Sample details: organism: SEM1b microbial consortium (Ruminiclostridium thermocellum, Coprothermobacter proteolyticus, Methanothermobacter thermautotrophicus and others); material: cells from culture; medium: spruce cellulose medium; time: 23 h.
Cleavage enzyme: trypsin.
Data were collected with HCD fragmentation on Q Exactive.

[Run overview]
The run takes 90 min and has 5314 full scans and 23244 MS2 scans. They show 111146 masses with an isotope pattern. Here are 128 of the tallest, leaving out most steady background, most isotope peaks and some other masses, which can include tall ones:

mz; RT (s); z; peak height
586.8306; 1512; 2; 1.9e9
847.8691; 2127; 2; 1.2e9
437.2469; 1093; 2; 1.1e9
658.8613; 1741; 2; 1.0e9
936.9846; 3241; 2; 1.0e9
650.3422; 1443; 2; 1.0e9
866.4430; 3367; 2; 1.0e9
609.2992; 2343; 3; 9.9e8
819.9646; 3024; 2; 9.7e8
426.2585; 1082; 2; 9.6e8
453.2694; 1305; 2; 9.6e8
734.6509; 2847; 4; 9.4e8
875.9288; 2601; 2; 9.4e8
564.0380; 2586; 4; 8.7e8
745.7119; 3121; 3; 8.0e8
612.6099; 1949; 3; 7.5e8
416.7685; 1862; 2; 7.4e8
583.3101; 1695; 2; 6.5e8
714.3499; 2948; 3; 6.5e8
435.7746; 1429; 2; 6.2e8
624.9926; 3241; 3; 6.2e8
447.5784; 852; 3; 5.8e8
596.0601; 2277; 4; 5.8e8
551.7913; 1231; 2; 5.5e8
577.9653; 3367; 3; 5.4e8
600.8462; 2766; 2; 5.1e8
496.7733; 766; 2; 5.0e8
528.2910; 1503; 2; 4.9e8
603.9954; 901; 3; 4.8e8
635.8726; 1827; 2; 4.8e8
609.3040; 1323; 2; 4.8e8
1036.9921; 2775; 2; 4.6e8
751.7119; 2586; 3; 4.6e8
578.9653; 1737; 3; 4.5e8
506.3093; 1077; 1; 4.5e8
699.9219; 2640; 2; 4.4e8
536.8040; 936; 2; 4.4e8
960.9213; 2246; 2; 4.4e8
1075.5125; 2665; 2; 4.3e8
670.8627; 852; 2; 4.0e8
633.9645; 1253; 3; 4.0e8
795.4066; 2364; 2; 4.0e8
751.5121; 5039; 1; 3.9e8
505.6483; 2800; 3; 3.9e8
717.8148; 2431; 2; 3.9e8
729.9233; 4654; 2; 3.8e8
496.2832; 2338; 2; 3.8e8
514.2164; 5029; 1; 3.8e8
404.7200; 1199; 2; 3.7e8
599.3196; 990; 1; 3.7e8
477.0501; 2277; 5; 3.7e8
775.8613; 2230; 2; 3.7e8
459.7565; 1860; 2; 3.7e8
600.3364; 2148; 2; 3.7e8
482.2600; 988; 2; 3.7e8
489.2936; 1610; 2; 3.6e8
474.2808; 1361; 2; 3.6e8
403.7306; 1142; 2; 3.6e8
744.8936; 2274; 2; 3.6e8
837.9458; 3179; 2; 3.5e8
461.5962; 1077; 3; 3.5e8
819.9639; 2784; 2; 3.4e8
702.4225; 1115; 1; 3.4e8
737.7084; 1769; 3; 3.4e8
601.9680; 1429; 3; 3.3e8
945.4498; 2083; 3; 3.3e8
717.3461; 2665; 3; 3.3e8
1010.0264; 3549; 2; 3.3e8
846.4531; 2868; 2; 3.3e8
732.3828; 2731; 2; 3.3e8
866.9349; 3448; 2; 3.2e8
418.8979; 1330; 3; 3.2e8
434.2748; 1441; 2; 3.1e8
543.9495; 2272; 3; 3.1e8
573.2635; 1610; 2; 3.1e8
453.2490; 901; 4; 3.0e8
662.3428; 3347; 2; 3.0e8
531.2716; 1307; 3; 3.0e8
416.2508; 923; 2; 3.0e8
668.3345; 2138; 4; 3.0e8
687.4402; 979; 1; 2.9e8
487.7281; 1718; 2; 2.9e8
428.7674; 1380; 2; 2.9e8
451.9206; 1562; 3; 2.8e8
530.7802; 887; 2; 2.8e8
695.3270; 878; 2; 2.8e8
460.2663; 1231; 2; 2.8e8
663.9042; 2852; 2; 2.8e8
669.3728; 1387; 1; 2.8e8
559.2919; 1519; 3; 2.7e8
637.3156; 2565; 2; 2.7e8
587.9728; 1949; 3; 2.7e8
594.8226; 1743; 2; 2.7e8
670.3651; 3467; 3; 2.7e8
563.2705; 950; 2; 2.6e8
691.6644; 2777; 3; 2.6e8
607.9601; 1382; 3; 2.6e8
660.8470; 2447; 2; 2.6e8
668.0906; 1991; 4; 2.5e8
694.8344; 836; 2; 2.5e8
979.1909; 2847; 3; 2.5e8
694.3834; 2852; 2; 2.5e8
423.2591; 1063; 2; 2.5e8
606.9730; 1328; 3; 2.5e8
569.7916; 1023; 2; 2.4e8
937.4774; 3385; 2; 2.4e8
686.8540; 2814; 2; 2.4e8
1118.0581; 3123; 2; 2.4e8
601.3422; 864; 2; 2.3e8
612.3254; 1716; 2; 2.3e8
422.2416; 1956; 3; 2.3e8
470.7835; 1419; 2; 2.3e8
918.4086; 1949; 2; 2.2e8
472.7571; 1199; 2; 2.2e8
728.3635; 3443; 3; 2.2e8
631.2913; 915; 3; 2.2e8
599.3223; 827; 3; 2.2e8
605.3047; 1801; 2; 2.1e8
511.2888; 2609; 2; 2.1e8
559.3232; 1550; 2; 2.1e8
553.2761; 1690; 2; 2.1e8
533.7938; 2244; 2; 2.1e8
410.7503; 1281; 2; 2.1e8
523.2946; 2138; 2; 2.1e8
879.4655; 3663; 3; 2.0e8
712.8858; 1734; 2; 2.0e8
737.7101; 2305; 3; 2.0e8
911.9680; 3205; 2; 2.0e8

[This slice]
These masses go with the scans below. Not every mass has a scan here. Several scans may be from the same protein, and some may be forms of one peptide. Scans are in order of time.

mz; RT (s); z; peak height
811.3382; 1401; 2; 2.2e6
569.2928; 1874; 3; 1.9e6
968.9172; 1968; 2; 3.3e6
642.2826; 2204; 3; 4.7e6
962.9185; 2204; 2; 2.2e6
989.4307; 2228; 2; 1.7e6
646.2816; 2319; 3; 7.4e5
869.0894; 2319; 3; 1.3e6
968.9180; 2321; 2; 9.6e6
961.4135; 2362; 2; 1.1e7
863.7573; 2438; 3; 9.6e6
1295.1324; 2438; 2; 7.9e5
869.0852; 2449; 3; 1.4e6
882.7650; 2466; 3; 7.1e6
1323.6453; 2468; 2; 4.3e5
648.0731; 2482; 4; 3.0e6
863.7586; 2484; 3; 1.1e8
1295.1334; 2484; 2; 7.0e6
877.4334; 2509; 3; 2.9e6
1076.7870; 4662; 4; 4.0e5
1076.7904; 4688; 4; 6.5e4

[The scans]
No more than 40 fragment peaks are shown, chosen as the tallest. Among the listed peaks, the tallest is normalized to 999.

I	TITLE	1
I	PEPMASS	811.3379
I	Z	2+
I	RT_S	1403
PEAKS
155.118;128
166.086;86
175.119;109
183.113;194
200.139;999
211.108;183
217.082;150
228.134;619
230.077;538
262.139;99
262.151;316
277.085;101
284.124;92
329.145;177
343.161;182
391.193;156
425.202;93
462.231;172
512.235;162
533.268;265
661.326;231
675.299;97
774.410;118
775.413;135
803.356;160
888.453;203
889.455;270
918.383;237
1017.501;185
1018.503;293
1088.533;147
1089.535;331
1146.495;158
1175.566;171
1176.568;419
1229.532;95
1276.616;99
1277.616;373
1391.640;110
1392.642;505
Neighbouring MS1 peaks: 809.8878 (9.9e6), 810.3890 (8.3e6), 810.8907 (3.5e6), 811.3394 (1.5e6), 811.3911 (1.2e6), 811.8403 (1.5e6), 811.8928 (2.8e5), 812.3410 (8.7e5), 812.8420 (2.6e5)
Peptide call: DNVM[Oxidation]EVDGAYSYDK - 99%
Marked peaks: 230.077 b2, 262.139 y2, 329.145 b3, 425.202 y3, 512.235 y4, 675.299 y5, 803.356 y7, 918.383 y8, 1146.495 y10, 1229.532 y11-CH4SO

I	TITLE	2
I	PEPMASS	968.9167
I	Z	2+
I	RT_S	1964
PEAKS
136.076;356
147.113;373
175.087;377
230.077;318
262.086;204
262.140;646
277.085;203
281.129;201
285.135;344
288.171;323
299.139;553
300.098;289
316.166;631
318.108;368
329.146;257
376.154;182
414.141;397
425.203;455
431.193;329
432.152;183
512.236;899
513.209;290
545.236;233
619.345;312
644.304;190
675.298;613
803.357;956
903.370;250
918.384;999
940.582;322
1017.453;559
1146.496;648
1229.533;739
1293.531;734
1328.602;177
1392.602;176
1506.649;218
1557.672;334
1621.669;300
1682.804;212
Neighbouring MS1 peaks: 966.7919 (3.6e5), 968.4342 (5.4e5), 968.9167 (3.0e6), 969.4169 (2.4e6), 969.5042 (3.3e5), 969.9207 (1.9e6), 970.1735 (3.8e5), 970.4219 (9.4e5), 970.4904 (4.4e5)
Against scan 1, this peptide measures about 315.16 Da heavier. Shared peaks include that scan's y2, y3, y4, y5, y7, y8 and y10. Moved by the same mass: scan 1's b2 to 545.236 (b4 here), b3 to 644.304 (b5 here).
Peptide call: IW[Oxidation]DNVM[Oxidation]EVDGAYSYDK - 75%
Marked peaks: 136.076 imm Y, 147.113 y1, 230.077 int. DN, 262.140 y2, 277.085 int. M[Oxidation]E, 288.171 a2, 316.166 b2, 318.108 int. W[Oxidation]D, 329.146 int. DNV, 376.154 int. VM[Oxidation]E, 425.203 y3, 431.193 b3, 432.152 int. W[Oxidation]DN, 512.236 y4, 545.236 b4, 644.304 b5, 675.298 y5, 803.357 y7, 918.384 y8, 1017.453 y9, 1146.496 y10, 1229.533 y11-CH4SO, 1293.531 y11, 1328.602 y12-CH4SO, 1392.602 y12, 1506.649 y13, 1557.672 y14-CH4SO, 1621.669 y14

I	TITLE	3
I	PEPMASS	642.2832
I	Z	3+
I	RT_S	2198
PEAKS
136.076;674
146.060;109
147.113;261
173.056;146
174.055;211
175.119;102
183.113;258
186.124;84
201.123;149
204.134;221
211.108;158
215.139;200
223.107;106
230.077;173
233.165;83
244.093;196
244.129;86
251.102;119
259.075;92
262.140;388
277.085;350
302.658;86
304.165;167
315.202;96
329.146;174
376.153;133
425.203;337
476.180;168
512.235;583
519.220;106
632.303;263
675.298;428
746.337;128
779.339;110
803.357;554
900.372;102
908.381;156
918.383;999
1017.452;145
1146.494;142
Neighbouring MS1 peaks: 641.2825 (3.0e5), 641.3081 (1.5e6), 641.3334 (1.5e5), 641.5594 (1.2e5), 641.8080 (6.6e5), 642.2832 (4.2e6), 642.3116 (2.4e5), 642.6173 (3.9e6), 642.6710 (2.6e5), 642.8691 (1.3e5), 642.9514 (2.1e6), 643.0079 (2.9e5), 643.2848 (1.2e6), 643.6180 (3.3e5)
Relative to scan 1, the neutral mass is about 303.17 Da heavier. The peaks in common include scan 1's y2, y3, y4, y5, y7, y8 and y10. Moved by the same mass: scan 1's b3 to 632.303 (b5 here).
Peptide call: IW[Trp->Kynurenin]DNVM[Oxidation]EVDGAYSYDK - 90%
Marked peaks: 136.076 imm Y, 147.113 y1, 173.056 int. DG, 223.107 int. YS-CO, 230.077 int. DN, 244.093 int. DGA, 244.129 y2-H2O, 251.102 int. YS, 259.075 int. M[Oxidation]E-H2O, 262.140 y2, 277.085 int. M[Oxidation]E, 304.165 b2, 329.146 y5-H2O++, 376.153 int. VM[Oxidation]E, 425.203 y3, 476.180 int. DNVM[Oxidation], 512.235 y4, 519.220 int. W[Trp->Kynurenin]DNV, 632.303 b5, 675.298 y5, 746.337 y6, 779.339 b6, 803.357 y7, 900.372 y8-H2O, 908.381 b7, 918.383 y8, 1017.452 y9, 1146.494 y10

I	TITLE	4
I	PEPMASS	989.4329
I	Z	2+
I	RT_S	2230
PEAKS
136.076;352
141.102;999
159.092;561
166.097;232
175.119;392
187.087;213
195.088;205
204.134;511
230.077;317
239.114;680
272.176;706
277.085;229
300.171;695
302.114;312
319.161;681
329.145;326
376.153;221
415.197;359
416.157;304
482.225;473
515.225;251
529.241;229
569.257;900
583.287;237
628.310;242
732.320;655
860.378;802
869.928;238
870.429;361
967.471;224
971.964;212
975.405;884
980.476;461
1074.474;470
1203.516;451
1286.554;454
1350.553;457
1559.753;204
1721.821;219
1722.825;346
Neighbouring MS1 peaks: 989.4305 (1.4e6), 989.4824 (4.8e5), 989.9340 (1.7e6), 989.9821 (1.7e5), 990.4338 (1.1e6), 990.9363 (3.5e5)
Peptide call: IWDNVM[Oxidation]EVDGAYSYDK[Carbamidomethyl] - 70%
Marked peaks: 136.076 imm Y, 159.092 imm W, 204.134 y1, 230.077 int. DN, 272.176 a2, 277.085 int. M[Oxidation]E, 300.171 b2, 302.114 int. WD, 319.161 y2, 329.145 int. DNV, 376.153 int. VM[Oxidation]E, 415.197 b3, 416.157 int. WDN, 482.225 y3, 515.225 int. WDNV, 529.241 b4, 569.257 y4, 628.310 b5, 732.320 y5, 860.378 y7, 975.405 y8, 1074.474 y9, 1203.516 y10, 1286.554 y11-CH4SO, 1350.553 y11

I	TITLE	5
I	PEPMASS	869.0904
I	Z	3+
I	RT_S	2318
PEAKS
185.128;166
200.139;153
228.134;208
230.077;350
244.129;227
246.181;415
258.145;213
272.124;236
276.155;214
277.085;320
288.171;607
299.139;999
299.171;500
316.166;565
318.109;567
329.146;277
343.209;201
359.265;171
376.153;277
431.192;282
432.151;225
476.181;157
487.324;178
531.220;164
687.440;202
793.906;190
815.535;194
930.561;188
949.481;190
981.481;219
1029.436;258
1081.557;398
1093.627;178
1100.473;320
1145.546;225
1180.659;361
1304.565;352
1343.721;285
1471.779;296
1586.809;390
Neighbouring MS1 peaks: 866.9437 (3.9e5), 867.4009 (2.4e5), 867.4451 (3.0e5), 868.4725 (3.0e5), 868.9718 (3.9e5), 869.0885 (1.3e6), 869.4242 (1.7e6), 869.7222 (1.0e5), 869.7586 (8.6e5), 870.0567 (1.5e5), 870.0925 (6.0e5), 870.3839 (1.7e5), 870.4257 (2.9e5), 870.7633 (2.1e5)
Peptide call: IW[Oxidation]DNVM[Oxidation]EVDGAYSYDKTVQIVK - 75%
Marked peaks: 200.139 int. VQ-CO, 228.134 int. VQ, 230.077 int. DN, 244.129 int. DK, 246.181 y2, 272.124 int. VDG, 277.085 int. M[Oxidation]E, 288.171 a2, 316.166 b2, 318.109 int. W[Oxidation]D, 329.146 int. DNV, 359.265 y3, 376.153 int. VM[Oxidation]E, 431.192 b3, 432.151 int. W[Oxidation]DN, 476.181 int. DNVM[Oxidation], 487.324 y4, 531.220 int. W[Oxidation]DNV, 687.440 y6, 793.906 y14++, 815.535 y7, 930.561 y8, 949.481 y17-CH4SO++, 981.481 y17++, 1093.627 y9, 1145.546 y20++, 1180.659 y10, 1343.721 y11, 1471.779 y13, 1586.809 y14

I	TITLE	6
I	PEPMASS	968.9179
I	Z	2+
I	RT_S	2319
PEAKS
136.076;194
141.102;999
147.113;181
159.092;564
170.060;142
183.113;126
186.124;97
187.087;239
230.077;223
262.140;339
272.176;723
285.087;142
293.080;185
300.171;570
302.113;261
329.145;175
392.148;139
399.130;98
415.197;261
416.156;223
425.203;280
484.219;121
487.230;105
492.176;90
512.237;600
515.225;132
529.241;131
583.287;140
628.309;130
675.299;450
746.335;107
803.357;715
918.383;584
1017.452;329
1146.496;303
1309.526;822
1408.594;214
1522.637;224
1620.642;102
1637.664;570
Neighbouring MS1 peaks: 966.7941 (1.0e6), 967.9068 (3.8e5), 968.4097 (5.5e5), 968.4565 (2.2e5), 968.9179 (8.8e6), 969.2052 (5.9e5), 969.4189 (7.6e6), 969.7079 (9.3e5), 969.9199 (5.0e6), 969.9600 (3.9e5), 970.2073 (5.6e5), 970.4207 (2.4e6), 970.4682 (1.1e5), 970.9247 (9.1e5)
Compared with scan 3, this peptide measures about 11.99 Da heavier. Recurring here: scan 3's y3, y4, y5, y6, y7, y8, y9 and y10.
Peptide call: IWDNVM[Dioxidation]EVDGAYSYDK - 90%
Marked peaks: 136.076 imm Y, 147.113 y1, 159.092 imm W, 230.077 int. DN, 262.140 y2, 272.176 a2, 293.080 int. M[Dioxidation]E, 300.171 b2, 302.113 int. WD, 329.145 int. DNV, 392.148 int. VM[Dioxidation]E, 415.197 b3, 416.156 int. WDN, 425.203 y3, 492.176 int. DNVM[Dioxidation], 512.237 y4, 515.225 int. WDNV, 529.241 b4, 628.309 b5, 675.299 y5, 746.335 y6, 803.357 y7, 918.383 y8, 1017.452 y9, 1146.496 y10, 1309.526 y11, 1408.594 y12, 1522.637 y13, 1620.642 y14-NH3, 1637.664 y14

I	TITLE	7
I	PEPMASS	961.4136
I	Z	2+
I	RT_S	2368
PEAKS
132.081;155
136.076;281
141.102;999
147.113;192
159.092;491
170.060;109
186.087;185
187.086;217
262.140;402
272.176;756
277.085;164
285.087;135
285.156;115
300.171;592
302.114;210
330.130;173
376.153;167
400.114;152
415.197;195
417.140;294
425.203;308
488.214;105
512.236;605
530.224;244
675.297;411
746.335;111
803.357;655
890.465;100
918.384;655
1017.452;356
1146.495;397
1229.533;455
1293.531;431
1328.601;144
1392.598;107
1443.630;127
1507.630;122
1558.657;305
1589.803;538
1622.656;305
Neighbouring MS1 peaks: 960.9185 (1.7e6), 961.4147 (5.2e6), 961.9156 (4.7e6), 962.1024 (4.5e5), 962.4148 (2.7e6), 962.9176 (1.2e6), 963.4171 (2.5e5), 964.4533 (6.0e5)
Against scan 3, the neutral mass is about 3.02 Da lighter. Recurring here: that scan's y3, y4, y5, y6, y7, y8, y9 and y10.
Peptide call: IWDN[Deamidated]VM[Oxidation]EVDGAYSYDK - 99%
Marked peaks: 136.076 imm Y, 147.113 y1, 159.092 imm W, 262.140 y2, 272.176 a2, 277.085 int. M[Oxidation]E, 300.171 b2, 302.114 int. WD, 330.130 int. DN[Deamidated]V, 376.153 int. VM[Oxidation]E, 415.197 b3, 417.140 int. WDN[Deamidated], 425.203 y3, 512.236 y4, 530.224 b4, 675.297 y5, 746.335 y6, 803.357 y7, 918.384 y8, 1017.452 y9, 1146.495 y10, 1229.533 y11-CH4SO, 1293.531 y11, 1328.601 y12-CH4SO, 1392.598 y12, 1443.630 y13-CH4SO, 1507.630 y13, 1558.657 y14-CH4SO, 1622.656 y14

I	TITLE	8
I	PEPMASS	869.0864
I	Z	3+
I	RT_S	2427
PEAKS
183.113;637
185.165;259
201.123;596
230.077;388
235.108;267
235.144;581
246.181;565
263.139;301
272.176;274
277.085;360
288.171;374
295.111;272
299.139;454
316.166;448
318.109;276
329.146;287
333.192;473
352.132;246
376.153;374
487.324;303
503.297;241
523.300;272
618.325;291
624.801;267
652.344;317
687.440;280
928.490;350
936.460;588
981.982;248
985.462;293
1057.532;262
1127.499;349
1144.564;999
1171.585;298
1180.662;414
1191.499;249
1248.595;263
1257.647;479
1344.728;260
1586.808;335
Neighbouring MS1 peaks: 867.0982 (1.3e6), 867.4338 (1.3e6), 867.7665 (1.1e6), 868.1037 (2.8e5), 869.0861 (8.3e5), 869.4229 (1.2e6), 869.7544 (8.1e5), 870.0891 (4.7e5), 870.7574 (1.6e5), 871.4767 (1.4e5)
Peptide call: IW[Oxidation]DNVM[Oxidation]EVDGAYSYDKTVQIVK - 40%
Marked peaks: 246.181 y2, 288.171 a2, 316.166 b2, 329.146 int. DNV, 376.153 int. VM[Oxidation]E, 487.324 y4, 687.440 y6, 1127.499 b10-CH4SO, 1180.662 y10, 1191.499 b10, 1586.808 y14

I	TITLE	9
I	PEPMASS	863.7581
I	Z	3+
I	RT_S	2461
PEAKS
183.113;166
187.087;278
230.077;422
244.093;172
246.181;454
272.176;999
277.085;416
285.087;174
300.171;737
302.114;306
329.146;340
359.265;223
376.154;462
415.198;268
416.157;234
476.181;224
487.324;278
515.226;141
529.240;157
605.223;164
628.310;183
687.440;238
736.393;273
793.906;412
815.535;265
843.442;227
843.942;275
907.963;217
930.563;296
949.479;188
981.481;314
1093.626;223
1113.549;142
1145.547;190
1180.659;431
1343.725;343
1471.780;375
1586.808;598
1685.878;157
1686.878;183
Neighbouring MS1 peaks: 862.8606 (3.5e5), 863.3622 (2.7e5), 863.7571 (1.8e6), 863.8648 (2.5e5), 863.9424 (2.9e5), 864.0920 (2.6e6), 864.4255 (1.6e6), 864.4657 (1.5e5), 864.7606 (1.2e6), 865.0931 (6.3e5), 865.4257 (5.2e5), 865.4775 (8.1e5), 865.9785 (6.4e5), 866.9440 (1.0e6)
Against scan 6, this peptide measures about 652.43 Da heavier. The peaks in common include scan 6's b2, b3, b4 and b5.
Peptide call: IWDNVM[Oxidation]EVDGAYSYDKTVQIVK - 99%
Marked peaks: 230.077 int. DN, 244.093 int. DGA, 246.181 y2, 272.176 a2, 277.085 int. M[Oxidation]E, 300.171 b2, 302.114 int. WD, 329.146 int. DNV, 359.265 y3, 376.154 int. VM[Oxidation]E, 415.198 b3, 416.157 int. WDN, 476.181 int. DNVM[Oxidation], 487.324 y4, 515.226 int. WDNV, 529.240 b4, 628.310 b5, 687.440 y6, 736.393 y13++, 793.906 y14++, 815.535 y7, 843.442 y15++, 843.942 y15++ 13C, 907.963 y16++, 930.563 y8, 949.479 y17-CH4SO++, 981.481 y17++, 1093.626 y9, 1113.549 y20-CH4SO++, 1145.547 y20++, 1180.659 y10, 1343.725 y11, 1471.780 y13, 1586.808 y14, 1685.878 y15, 1686.878 y15 13C

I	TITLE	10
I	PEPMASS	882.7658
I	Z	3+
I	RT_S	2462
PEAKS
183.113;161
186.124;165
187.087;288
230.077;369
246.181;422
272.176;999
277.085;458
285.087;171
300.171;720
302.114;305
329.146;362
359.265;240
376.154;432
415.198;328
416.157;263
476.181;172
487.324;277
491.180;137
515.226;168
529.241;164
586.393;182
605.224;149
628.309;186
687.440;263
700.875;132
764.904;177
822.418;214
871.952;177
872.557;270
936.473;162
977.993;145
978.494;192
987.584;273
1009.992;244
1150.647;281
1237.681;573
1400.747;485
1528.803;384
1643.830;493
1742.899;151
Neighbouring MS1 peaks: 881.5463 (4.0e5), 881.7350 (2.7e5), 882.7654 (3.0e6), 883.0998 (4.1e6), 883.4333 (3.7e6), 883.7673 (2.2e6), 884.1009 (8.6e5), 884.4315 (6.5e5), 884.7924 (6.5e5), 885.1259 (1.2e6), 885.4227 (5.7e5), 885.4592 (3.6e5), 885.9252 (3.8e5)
Against scan 9, this peptide measures about 57.02 Da heavier. Recurring here: scan 9's b2, b3, b4, b5, y2, y3, y4 and y6. Moved by the same mass: that scan's y7 to 872.557, y8 to 987.584, y9 to 1150.647, y10 to 1237.681, y11 to 1400.747.
Peptide call: IWDNVM[Oxidation]EVDGAYSYDK[Carbamidomethyl]TVQIVK - 90%
Marked peaks: 230.077 int. DN, 246.181 y2, 272.176 a2, 277.085 int. M[Oxidation]E, 300.171 b2, 302.114 int. WD, 329.146 int. DNV, 359.265 y3, 376.154 int. VM[Oxidation]E, 415.198 b3, 416.157 int. WDN, 476.181 int. DNVM[Oxidation], 487.324 y4, 491.180 int. M[Oxidation]EVD, 515.226 int. WDNV, 529.241 b4, 586.393 y5, 628.309 b5, 687.440 y6, 700.875 y11++, 764.904 y13++, 822.418 y14++, 871.952 y15++, 872.557 y7, 936.473 y16++, 977.993 y17-CH4SO++, 978.494 y17-CH4SO++ 13C, 987.584 y8, 1009.992 y17++, 1150.647 y9, 1237.681 y10, 1400.747 y11, 1528.803 y13, 1643.830 y14, 1742.899 y15

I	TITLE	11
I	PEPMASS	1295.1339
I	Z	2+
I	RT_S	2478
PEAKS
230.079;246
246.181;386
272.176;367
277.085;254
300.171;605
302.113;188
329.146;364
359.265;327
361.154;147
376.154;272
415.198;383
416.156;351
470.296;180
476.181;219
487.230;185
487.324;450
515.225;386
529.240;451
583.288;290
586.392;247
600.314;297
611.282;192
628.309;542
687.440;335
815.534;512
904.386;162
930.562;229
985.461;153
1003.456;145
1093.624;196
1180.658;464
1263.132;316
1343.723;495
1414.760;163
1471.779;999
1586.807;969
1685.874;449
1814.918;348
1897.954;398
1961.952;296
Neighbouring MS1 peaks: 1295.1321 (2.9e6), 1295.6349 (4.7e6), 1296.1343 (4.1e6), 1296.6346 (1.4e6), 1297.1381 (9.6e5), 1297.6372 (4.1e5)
The same neutral mass as scan 9, at another charge and at about the same time. The peaks in common include that scan's y7, y8, y9, y10, y11, y13, y14 and y15.
Peptide call: IWDNVM[Oxidation]EVDGAYSYDKTVQIVK - 99%
Marked peaks: 230.079 int. DN, 246.181 y2, 272.176 a2, 277.085 int. M[Oxidation]E, 300.171 b2, 302.113 int. WD, 329.146 int. DNV, 359.265 y3, 361.154 int. NVM[Oxidation], 376.154 int. VM[Oxidation]E, 415.198 b3, 416.156 int. WDN, 470.296 y4-NH3, 476.181 int. DNVM[Oxidation], 487.324 y4, 515.225 int. WDNV, 529.240 b4, 586.392 y5, 600.314 a5, 611.282 b5-NH3, 628.309 b5, 687.440 y6, 815.534 y7, 904.386 b7, 930.562 y8, 1003.456 b8, 1093.624 y9, 1180.658 y10, 1263.132 parent-CH4SO++, 1343.723 y11, 1414.760 y12, 1471.779 y13, 1586.807 y14, 1685.874 y15, 1814.918 y16, 1897.954 y17-CH4SO, 1961.952 y17

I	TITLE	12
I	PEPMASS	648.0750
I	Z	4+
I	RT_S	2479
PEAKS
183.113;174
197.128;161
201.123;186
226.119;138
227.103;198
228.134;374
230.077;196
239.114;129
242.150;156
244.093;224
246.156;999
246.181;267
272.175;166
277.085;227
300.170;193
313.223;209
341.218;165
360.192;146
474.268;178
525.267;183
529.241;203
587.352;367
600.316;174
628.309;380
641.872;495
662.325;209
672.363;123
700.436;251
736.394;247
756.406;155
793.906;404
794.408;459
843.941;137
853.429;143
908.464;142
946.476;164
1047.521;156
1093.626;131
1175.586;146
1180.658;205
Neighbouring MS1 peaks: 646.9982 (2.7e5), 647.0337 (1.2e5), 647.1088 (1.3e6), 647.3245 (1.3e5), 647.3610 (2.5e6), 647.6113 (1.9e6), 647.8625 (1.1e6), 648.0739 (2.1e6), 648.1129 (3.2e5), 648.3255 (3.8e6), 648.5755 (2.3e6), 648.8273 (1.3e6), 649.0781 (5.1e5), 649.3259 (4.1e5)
The same neutral mass as scan 11, at another charge and at about the same time. Shared peaks include scan 11's b2, b4, b5, y2, y9 and y10.
Peptide call: IWDNVM[Oxidation]EVDGAYSYDKTVQIVK - 90%
Marked peaks: 244.093 int. DGA, 246.181 y2, 272.175 a2, 300.170 b2, 341.218 int. VQI, 529.241 b4, 600.316 a5, 628.309 b5, 672.363 y11++, 736.394 y13++, 793.906 y14++, 794.408 y14++ 13C, 1093.626 y9, 1180.658 y10

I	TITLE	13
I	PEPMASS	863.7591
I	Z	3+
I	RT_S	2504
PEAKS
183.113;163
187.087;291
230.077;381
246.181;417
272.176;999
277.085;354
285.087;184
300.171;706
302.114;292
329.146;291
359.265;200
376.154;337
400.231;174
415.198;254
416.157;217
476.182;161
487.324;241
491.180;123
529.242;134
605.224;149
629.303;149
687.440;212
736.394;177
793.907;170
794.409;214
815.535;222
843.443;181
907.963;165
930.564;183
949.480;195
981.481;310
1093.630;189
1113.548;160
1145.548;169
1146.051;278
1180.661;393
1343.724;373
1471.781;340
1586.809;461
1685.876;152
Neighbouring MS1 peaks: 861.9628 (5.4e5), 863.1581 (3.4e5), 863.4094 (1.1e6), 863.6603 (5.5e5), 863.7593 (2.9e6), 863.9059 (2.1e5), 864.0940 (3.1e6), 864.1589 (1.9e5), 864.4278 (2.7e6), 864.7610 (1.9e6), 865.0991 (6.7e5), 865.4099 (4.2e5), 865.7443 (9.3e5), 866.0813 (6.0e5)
The same neutral mass as scan 11, in a different charge state and at about the same time. Recurring here: that scan's y7, y8, y9, y10, y11, y13, y14 and y15.
Peptide call: IWDNVM[Oxidation]EVDGAYSYDKTVQIVK - 99%
Marked peaks: 230.077 int. DN, 246.181 y2, 272.176 a2, 277.085 int. M[Oxidation]E, 300.171 b2, 302.114 int. WD, 329.146 int. DNV, 359.265 y3, 376.154 int. VM[Oxidation]E, 415.198 b3, 416.157 int. WDN, 476.182 int. DNVM[Oxidation], 487.324 y4, 491.180 int. M[Oxidation]EVD, 529.242 b4, 687.440 y6, 736.394 y13++, 793.907 y14++, 794.409 y14++ 13C, 815.535 y7, 843.443 y15++, 907.963 y16++, 930.564 y8, 949.480 y17-CH4SO++, 981.481 y17++, 1093.630 y9, 1113.548 y20-CH4SO++, 1145.548 y20++, 1146.051 y20++ 13C, 1180.661 y10, 1343.724 y11, 1471.781 y13, 1586.809 y14, 1685.876 y15

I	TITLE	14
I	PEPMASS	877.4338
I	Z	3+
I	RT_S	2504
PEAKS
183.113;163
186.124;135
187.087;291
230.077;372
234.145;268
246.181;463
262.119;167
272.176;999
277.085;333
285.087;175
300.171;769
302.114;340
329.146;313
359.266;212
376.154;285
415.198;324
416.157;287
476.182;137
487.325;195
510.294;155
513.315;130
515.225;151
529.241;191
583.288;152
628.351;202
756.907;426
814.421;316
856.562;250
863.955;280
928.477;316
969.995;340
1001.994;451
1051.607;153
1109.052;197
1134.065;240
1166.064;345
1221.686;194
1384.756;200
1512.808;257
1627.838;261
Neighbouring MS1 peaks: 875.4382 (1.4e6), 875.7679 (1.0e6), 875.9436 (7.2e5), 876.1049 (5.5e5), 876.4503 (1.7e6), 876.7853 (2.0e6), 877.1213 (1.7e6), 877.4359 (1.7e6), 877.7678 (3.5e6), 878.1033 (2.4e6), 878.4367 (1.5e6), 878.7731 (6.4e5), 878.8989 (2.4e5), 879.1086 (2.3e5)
Peptide call: IWDNVMEVDGAYSYDK[Carbamidomethyl]TVQIVK - 25%
Marked peaks: 246.181 y2, 272.176 a2, 300.171 b2, 329.146 int. DNV, 359.266 y3, 415.198 b3, 416.157 int. WDN, 487.325 y4, 515.225 int. WDNV, 529.241 b4, 1001.994 y17++, 1166.064 y20++

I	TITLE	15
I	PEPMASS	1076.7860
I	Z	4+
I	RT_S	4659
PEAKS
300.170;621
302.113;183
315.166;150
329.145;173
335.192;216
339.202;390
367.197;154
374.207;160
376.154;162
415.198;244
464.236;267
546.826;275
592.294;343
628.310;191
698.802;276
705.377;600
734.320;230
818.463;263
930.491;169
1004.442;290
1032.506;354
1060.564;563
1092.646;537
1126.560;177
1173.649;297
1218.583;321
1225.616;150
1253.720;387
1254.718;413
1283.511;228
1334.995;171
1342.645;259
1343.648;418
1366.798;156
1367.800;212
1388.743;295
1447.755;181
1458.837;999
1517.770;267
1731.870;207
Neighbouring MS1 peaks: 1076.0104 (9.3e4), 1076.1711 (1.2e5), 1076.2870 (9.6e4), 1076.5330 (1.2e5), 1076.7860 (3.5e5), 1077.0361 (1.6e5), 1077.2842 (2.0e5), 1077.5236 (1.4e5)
Peptide call: IWDNVM[Oxidation]EVDGAYSYDKTVQIVKDVESQINQILQETSK via the M+2 peak - 75%; or IWDNVM[Oxidation]EVDGAYSYDKTVQ[Deamidated]IVKDVESQINQILQETSK via the M+1 peak - 10%; or IWDN[Deamidated]VM[Oxidation]EVDGAYSYDKTVQIVKDVESQINQILQETSK via the M+1 peak - 5%
Either deamidation, or the instrument picked a heavier isotope.
Marked peaks for the first candidate: 300.170 b2, 302.113 int. WD, 329.145 int. DNV, 335.192 y3, 376.154 int. VM[Oxidation]E, 415.198 b3, 464.236 y4, 592.294 y5, 628.310 b5, 705.377 y6, 818.463 y7, 930.491 y16++, 1060.564 y9, 1173.649 y10, 1225.616 y32+++, 1334.995 y35+++, 1343.648 b23++, 1388.743 y12, 1517.770 y13, 1731.870 y15

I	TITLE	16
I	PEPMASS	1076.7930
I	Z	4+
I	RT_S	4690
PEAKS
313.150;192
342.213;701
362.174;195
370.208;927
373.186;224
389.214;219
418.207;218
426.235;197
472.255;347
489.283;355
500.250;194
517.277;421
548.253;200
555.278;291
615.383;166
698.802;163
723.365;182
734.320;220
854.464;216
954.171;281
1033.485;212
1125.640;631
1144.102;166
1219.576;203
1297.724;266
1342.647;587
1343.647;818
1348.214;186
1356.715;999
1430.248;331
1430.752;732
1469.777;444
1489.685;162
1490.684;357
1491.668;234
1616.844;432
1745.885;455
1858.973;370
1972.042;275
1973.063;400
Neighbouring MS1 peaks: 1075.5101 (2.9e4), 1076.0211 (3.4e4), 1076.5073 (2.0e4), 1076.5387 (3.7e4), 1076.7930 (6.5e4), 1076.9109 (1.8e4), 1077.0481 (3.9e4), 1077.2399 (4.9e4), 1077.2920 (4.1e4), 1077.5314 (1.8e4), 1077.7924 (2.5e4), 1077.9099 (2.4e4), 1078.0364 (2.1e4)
Peptide call: no confident match

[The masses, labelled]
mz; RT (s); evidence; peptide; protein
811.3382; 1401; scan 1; DNVM[Oxidation]EVDGAYSYDK; Extracellular solute-binding protein family 1 (A3DE73)
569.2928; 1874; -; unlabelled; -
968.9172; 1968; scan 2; IW[Oxidation]DNVM[Oxidation]EVDGAYSYDK (uncertain); Extracellular solute-binding protein family 1 (A3DE73), if the peptide is right
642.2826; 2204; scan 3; IW[Trp->Kynurenin]DNVM[Oxidation]EVDGAYSYDK; Extracellular solute-binding protein family 1 (A3DE73)
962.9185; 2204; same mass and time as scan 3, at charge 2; IW[Trp->Kynurenin]DNVM[Oxidation]EVDGAYSYDK; Extracellular solute-binding protein family 1 (A3DE73)
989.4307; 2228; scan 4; IWDNVM[Oxidation]EVDGAYSYDK[Carbamidomethyl] (uncertain); Extracellular solute-binding protein family 1 (A3DE73), if the peptide is right
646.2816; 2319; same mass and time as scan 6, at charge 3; IWDNVM[Dioxidation]EVDGAYSYDK; Extracellular solute-binding protein family 1 (A3DE73)
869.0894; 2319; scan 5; IW[Oxidation]DNVM[Oxidation]EVDGAYSYDKTVQIVK (uncertain); Extracellular solute-binding protein family 1 (A3DE73), if the peptide is right
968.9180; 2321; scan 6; IWDNVM[Dioxidation]EVDGAYSYDK; Extracellular solute-binding protein family 1 (A3DE73)
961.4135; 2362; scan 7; IWDN[Deamidated]VM[Oxidation]EVDGAYSYDK; Extracellular solute-binding protein family 1 (A3DE73)
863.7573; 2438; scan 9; IWDNVM[Oxidation]EVDGAYSYDKTVQIVK; Extracellular solute-binding protein family 1 (A3DE73)
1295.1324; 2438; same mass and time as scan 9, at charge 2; IWDNVM[Oxidation]EVDGAYSYDKTVQIVK; Extracellular solute-binding protein family 1 (A3DE73)
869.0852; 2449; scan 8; IW[Oxidation]DNVM[Oxidation]EVDGAYSYDKTVQIVK (only a guess); Extracellular solute-binding protein family 1 (A3DE73), if the peptide is right
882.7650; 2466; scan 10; IWDNVM[Oxidation]EVDGAYSYDK[Carbamidomethyl]TVQIVK; Extracellular solute-binding protein family 1 (A3DE73)
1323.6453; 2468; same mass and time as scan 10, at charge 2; IWDNVM[Oxidation]EVDGAYSYDK[Carbamidomethyl]TVQIVK; Extracellular solute-binding protein family 1 (A3DE73)
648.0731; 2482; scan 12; IWDNVM[Oxidation]EVDGAYSYDKTVQIVK; Extracellular solute-binding protein family 1 (A3DE73)
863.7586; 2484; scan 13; IWDNVM[Oxidation]EVDGAYSYDKTVQIVK; Extracellular solute-binding protein family 1 (A3DE73)
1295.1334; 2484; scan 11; IWDNVM[Oxidation]EVDGAYSYDKTVQIVK; Extracellular solute-binding protein family 1 (A3DE73)
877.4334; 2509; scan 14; IWDNVMEVDGAYSYDK[Carbamidomethyl]TVQIVK (only a guess); Extracellular solute-binding protein family 1 (A3DE73), if the peptide is right
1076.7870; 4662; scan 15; IWDNVM[Oxidation]EVDGAYSYDKTVQIVKDVESQINQILQETSK via the M+2 peak (uncertain); Extracellular solute-binding protein family 1 (A3DE73)
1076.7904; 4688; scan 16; unlabelled; -

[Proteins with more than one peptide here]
- Scans 1, 3, 6, 7, 9, 10, 11, 12, 13 and 15: 4 peptides of Extracellular solute-binding protein family 1 (Cthe_1020, A3DE73, Acetivibrio thermocellus). These scans cover residues 423-459 of its 459 residues. Scans 2, 4, 5, 8 and 14 may belong here too.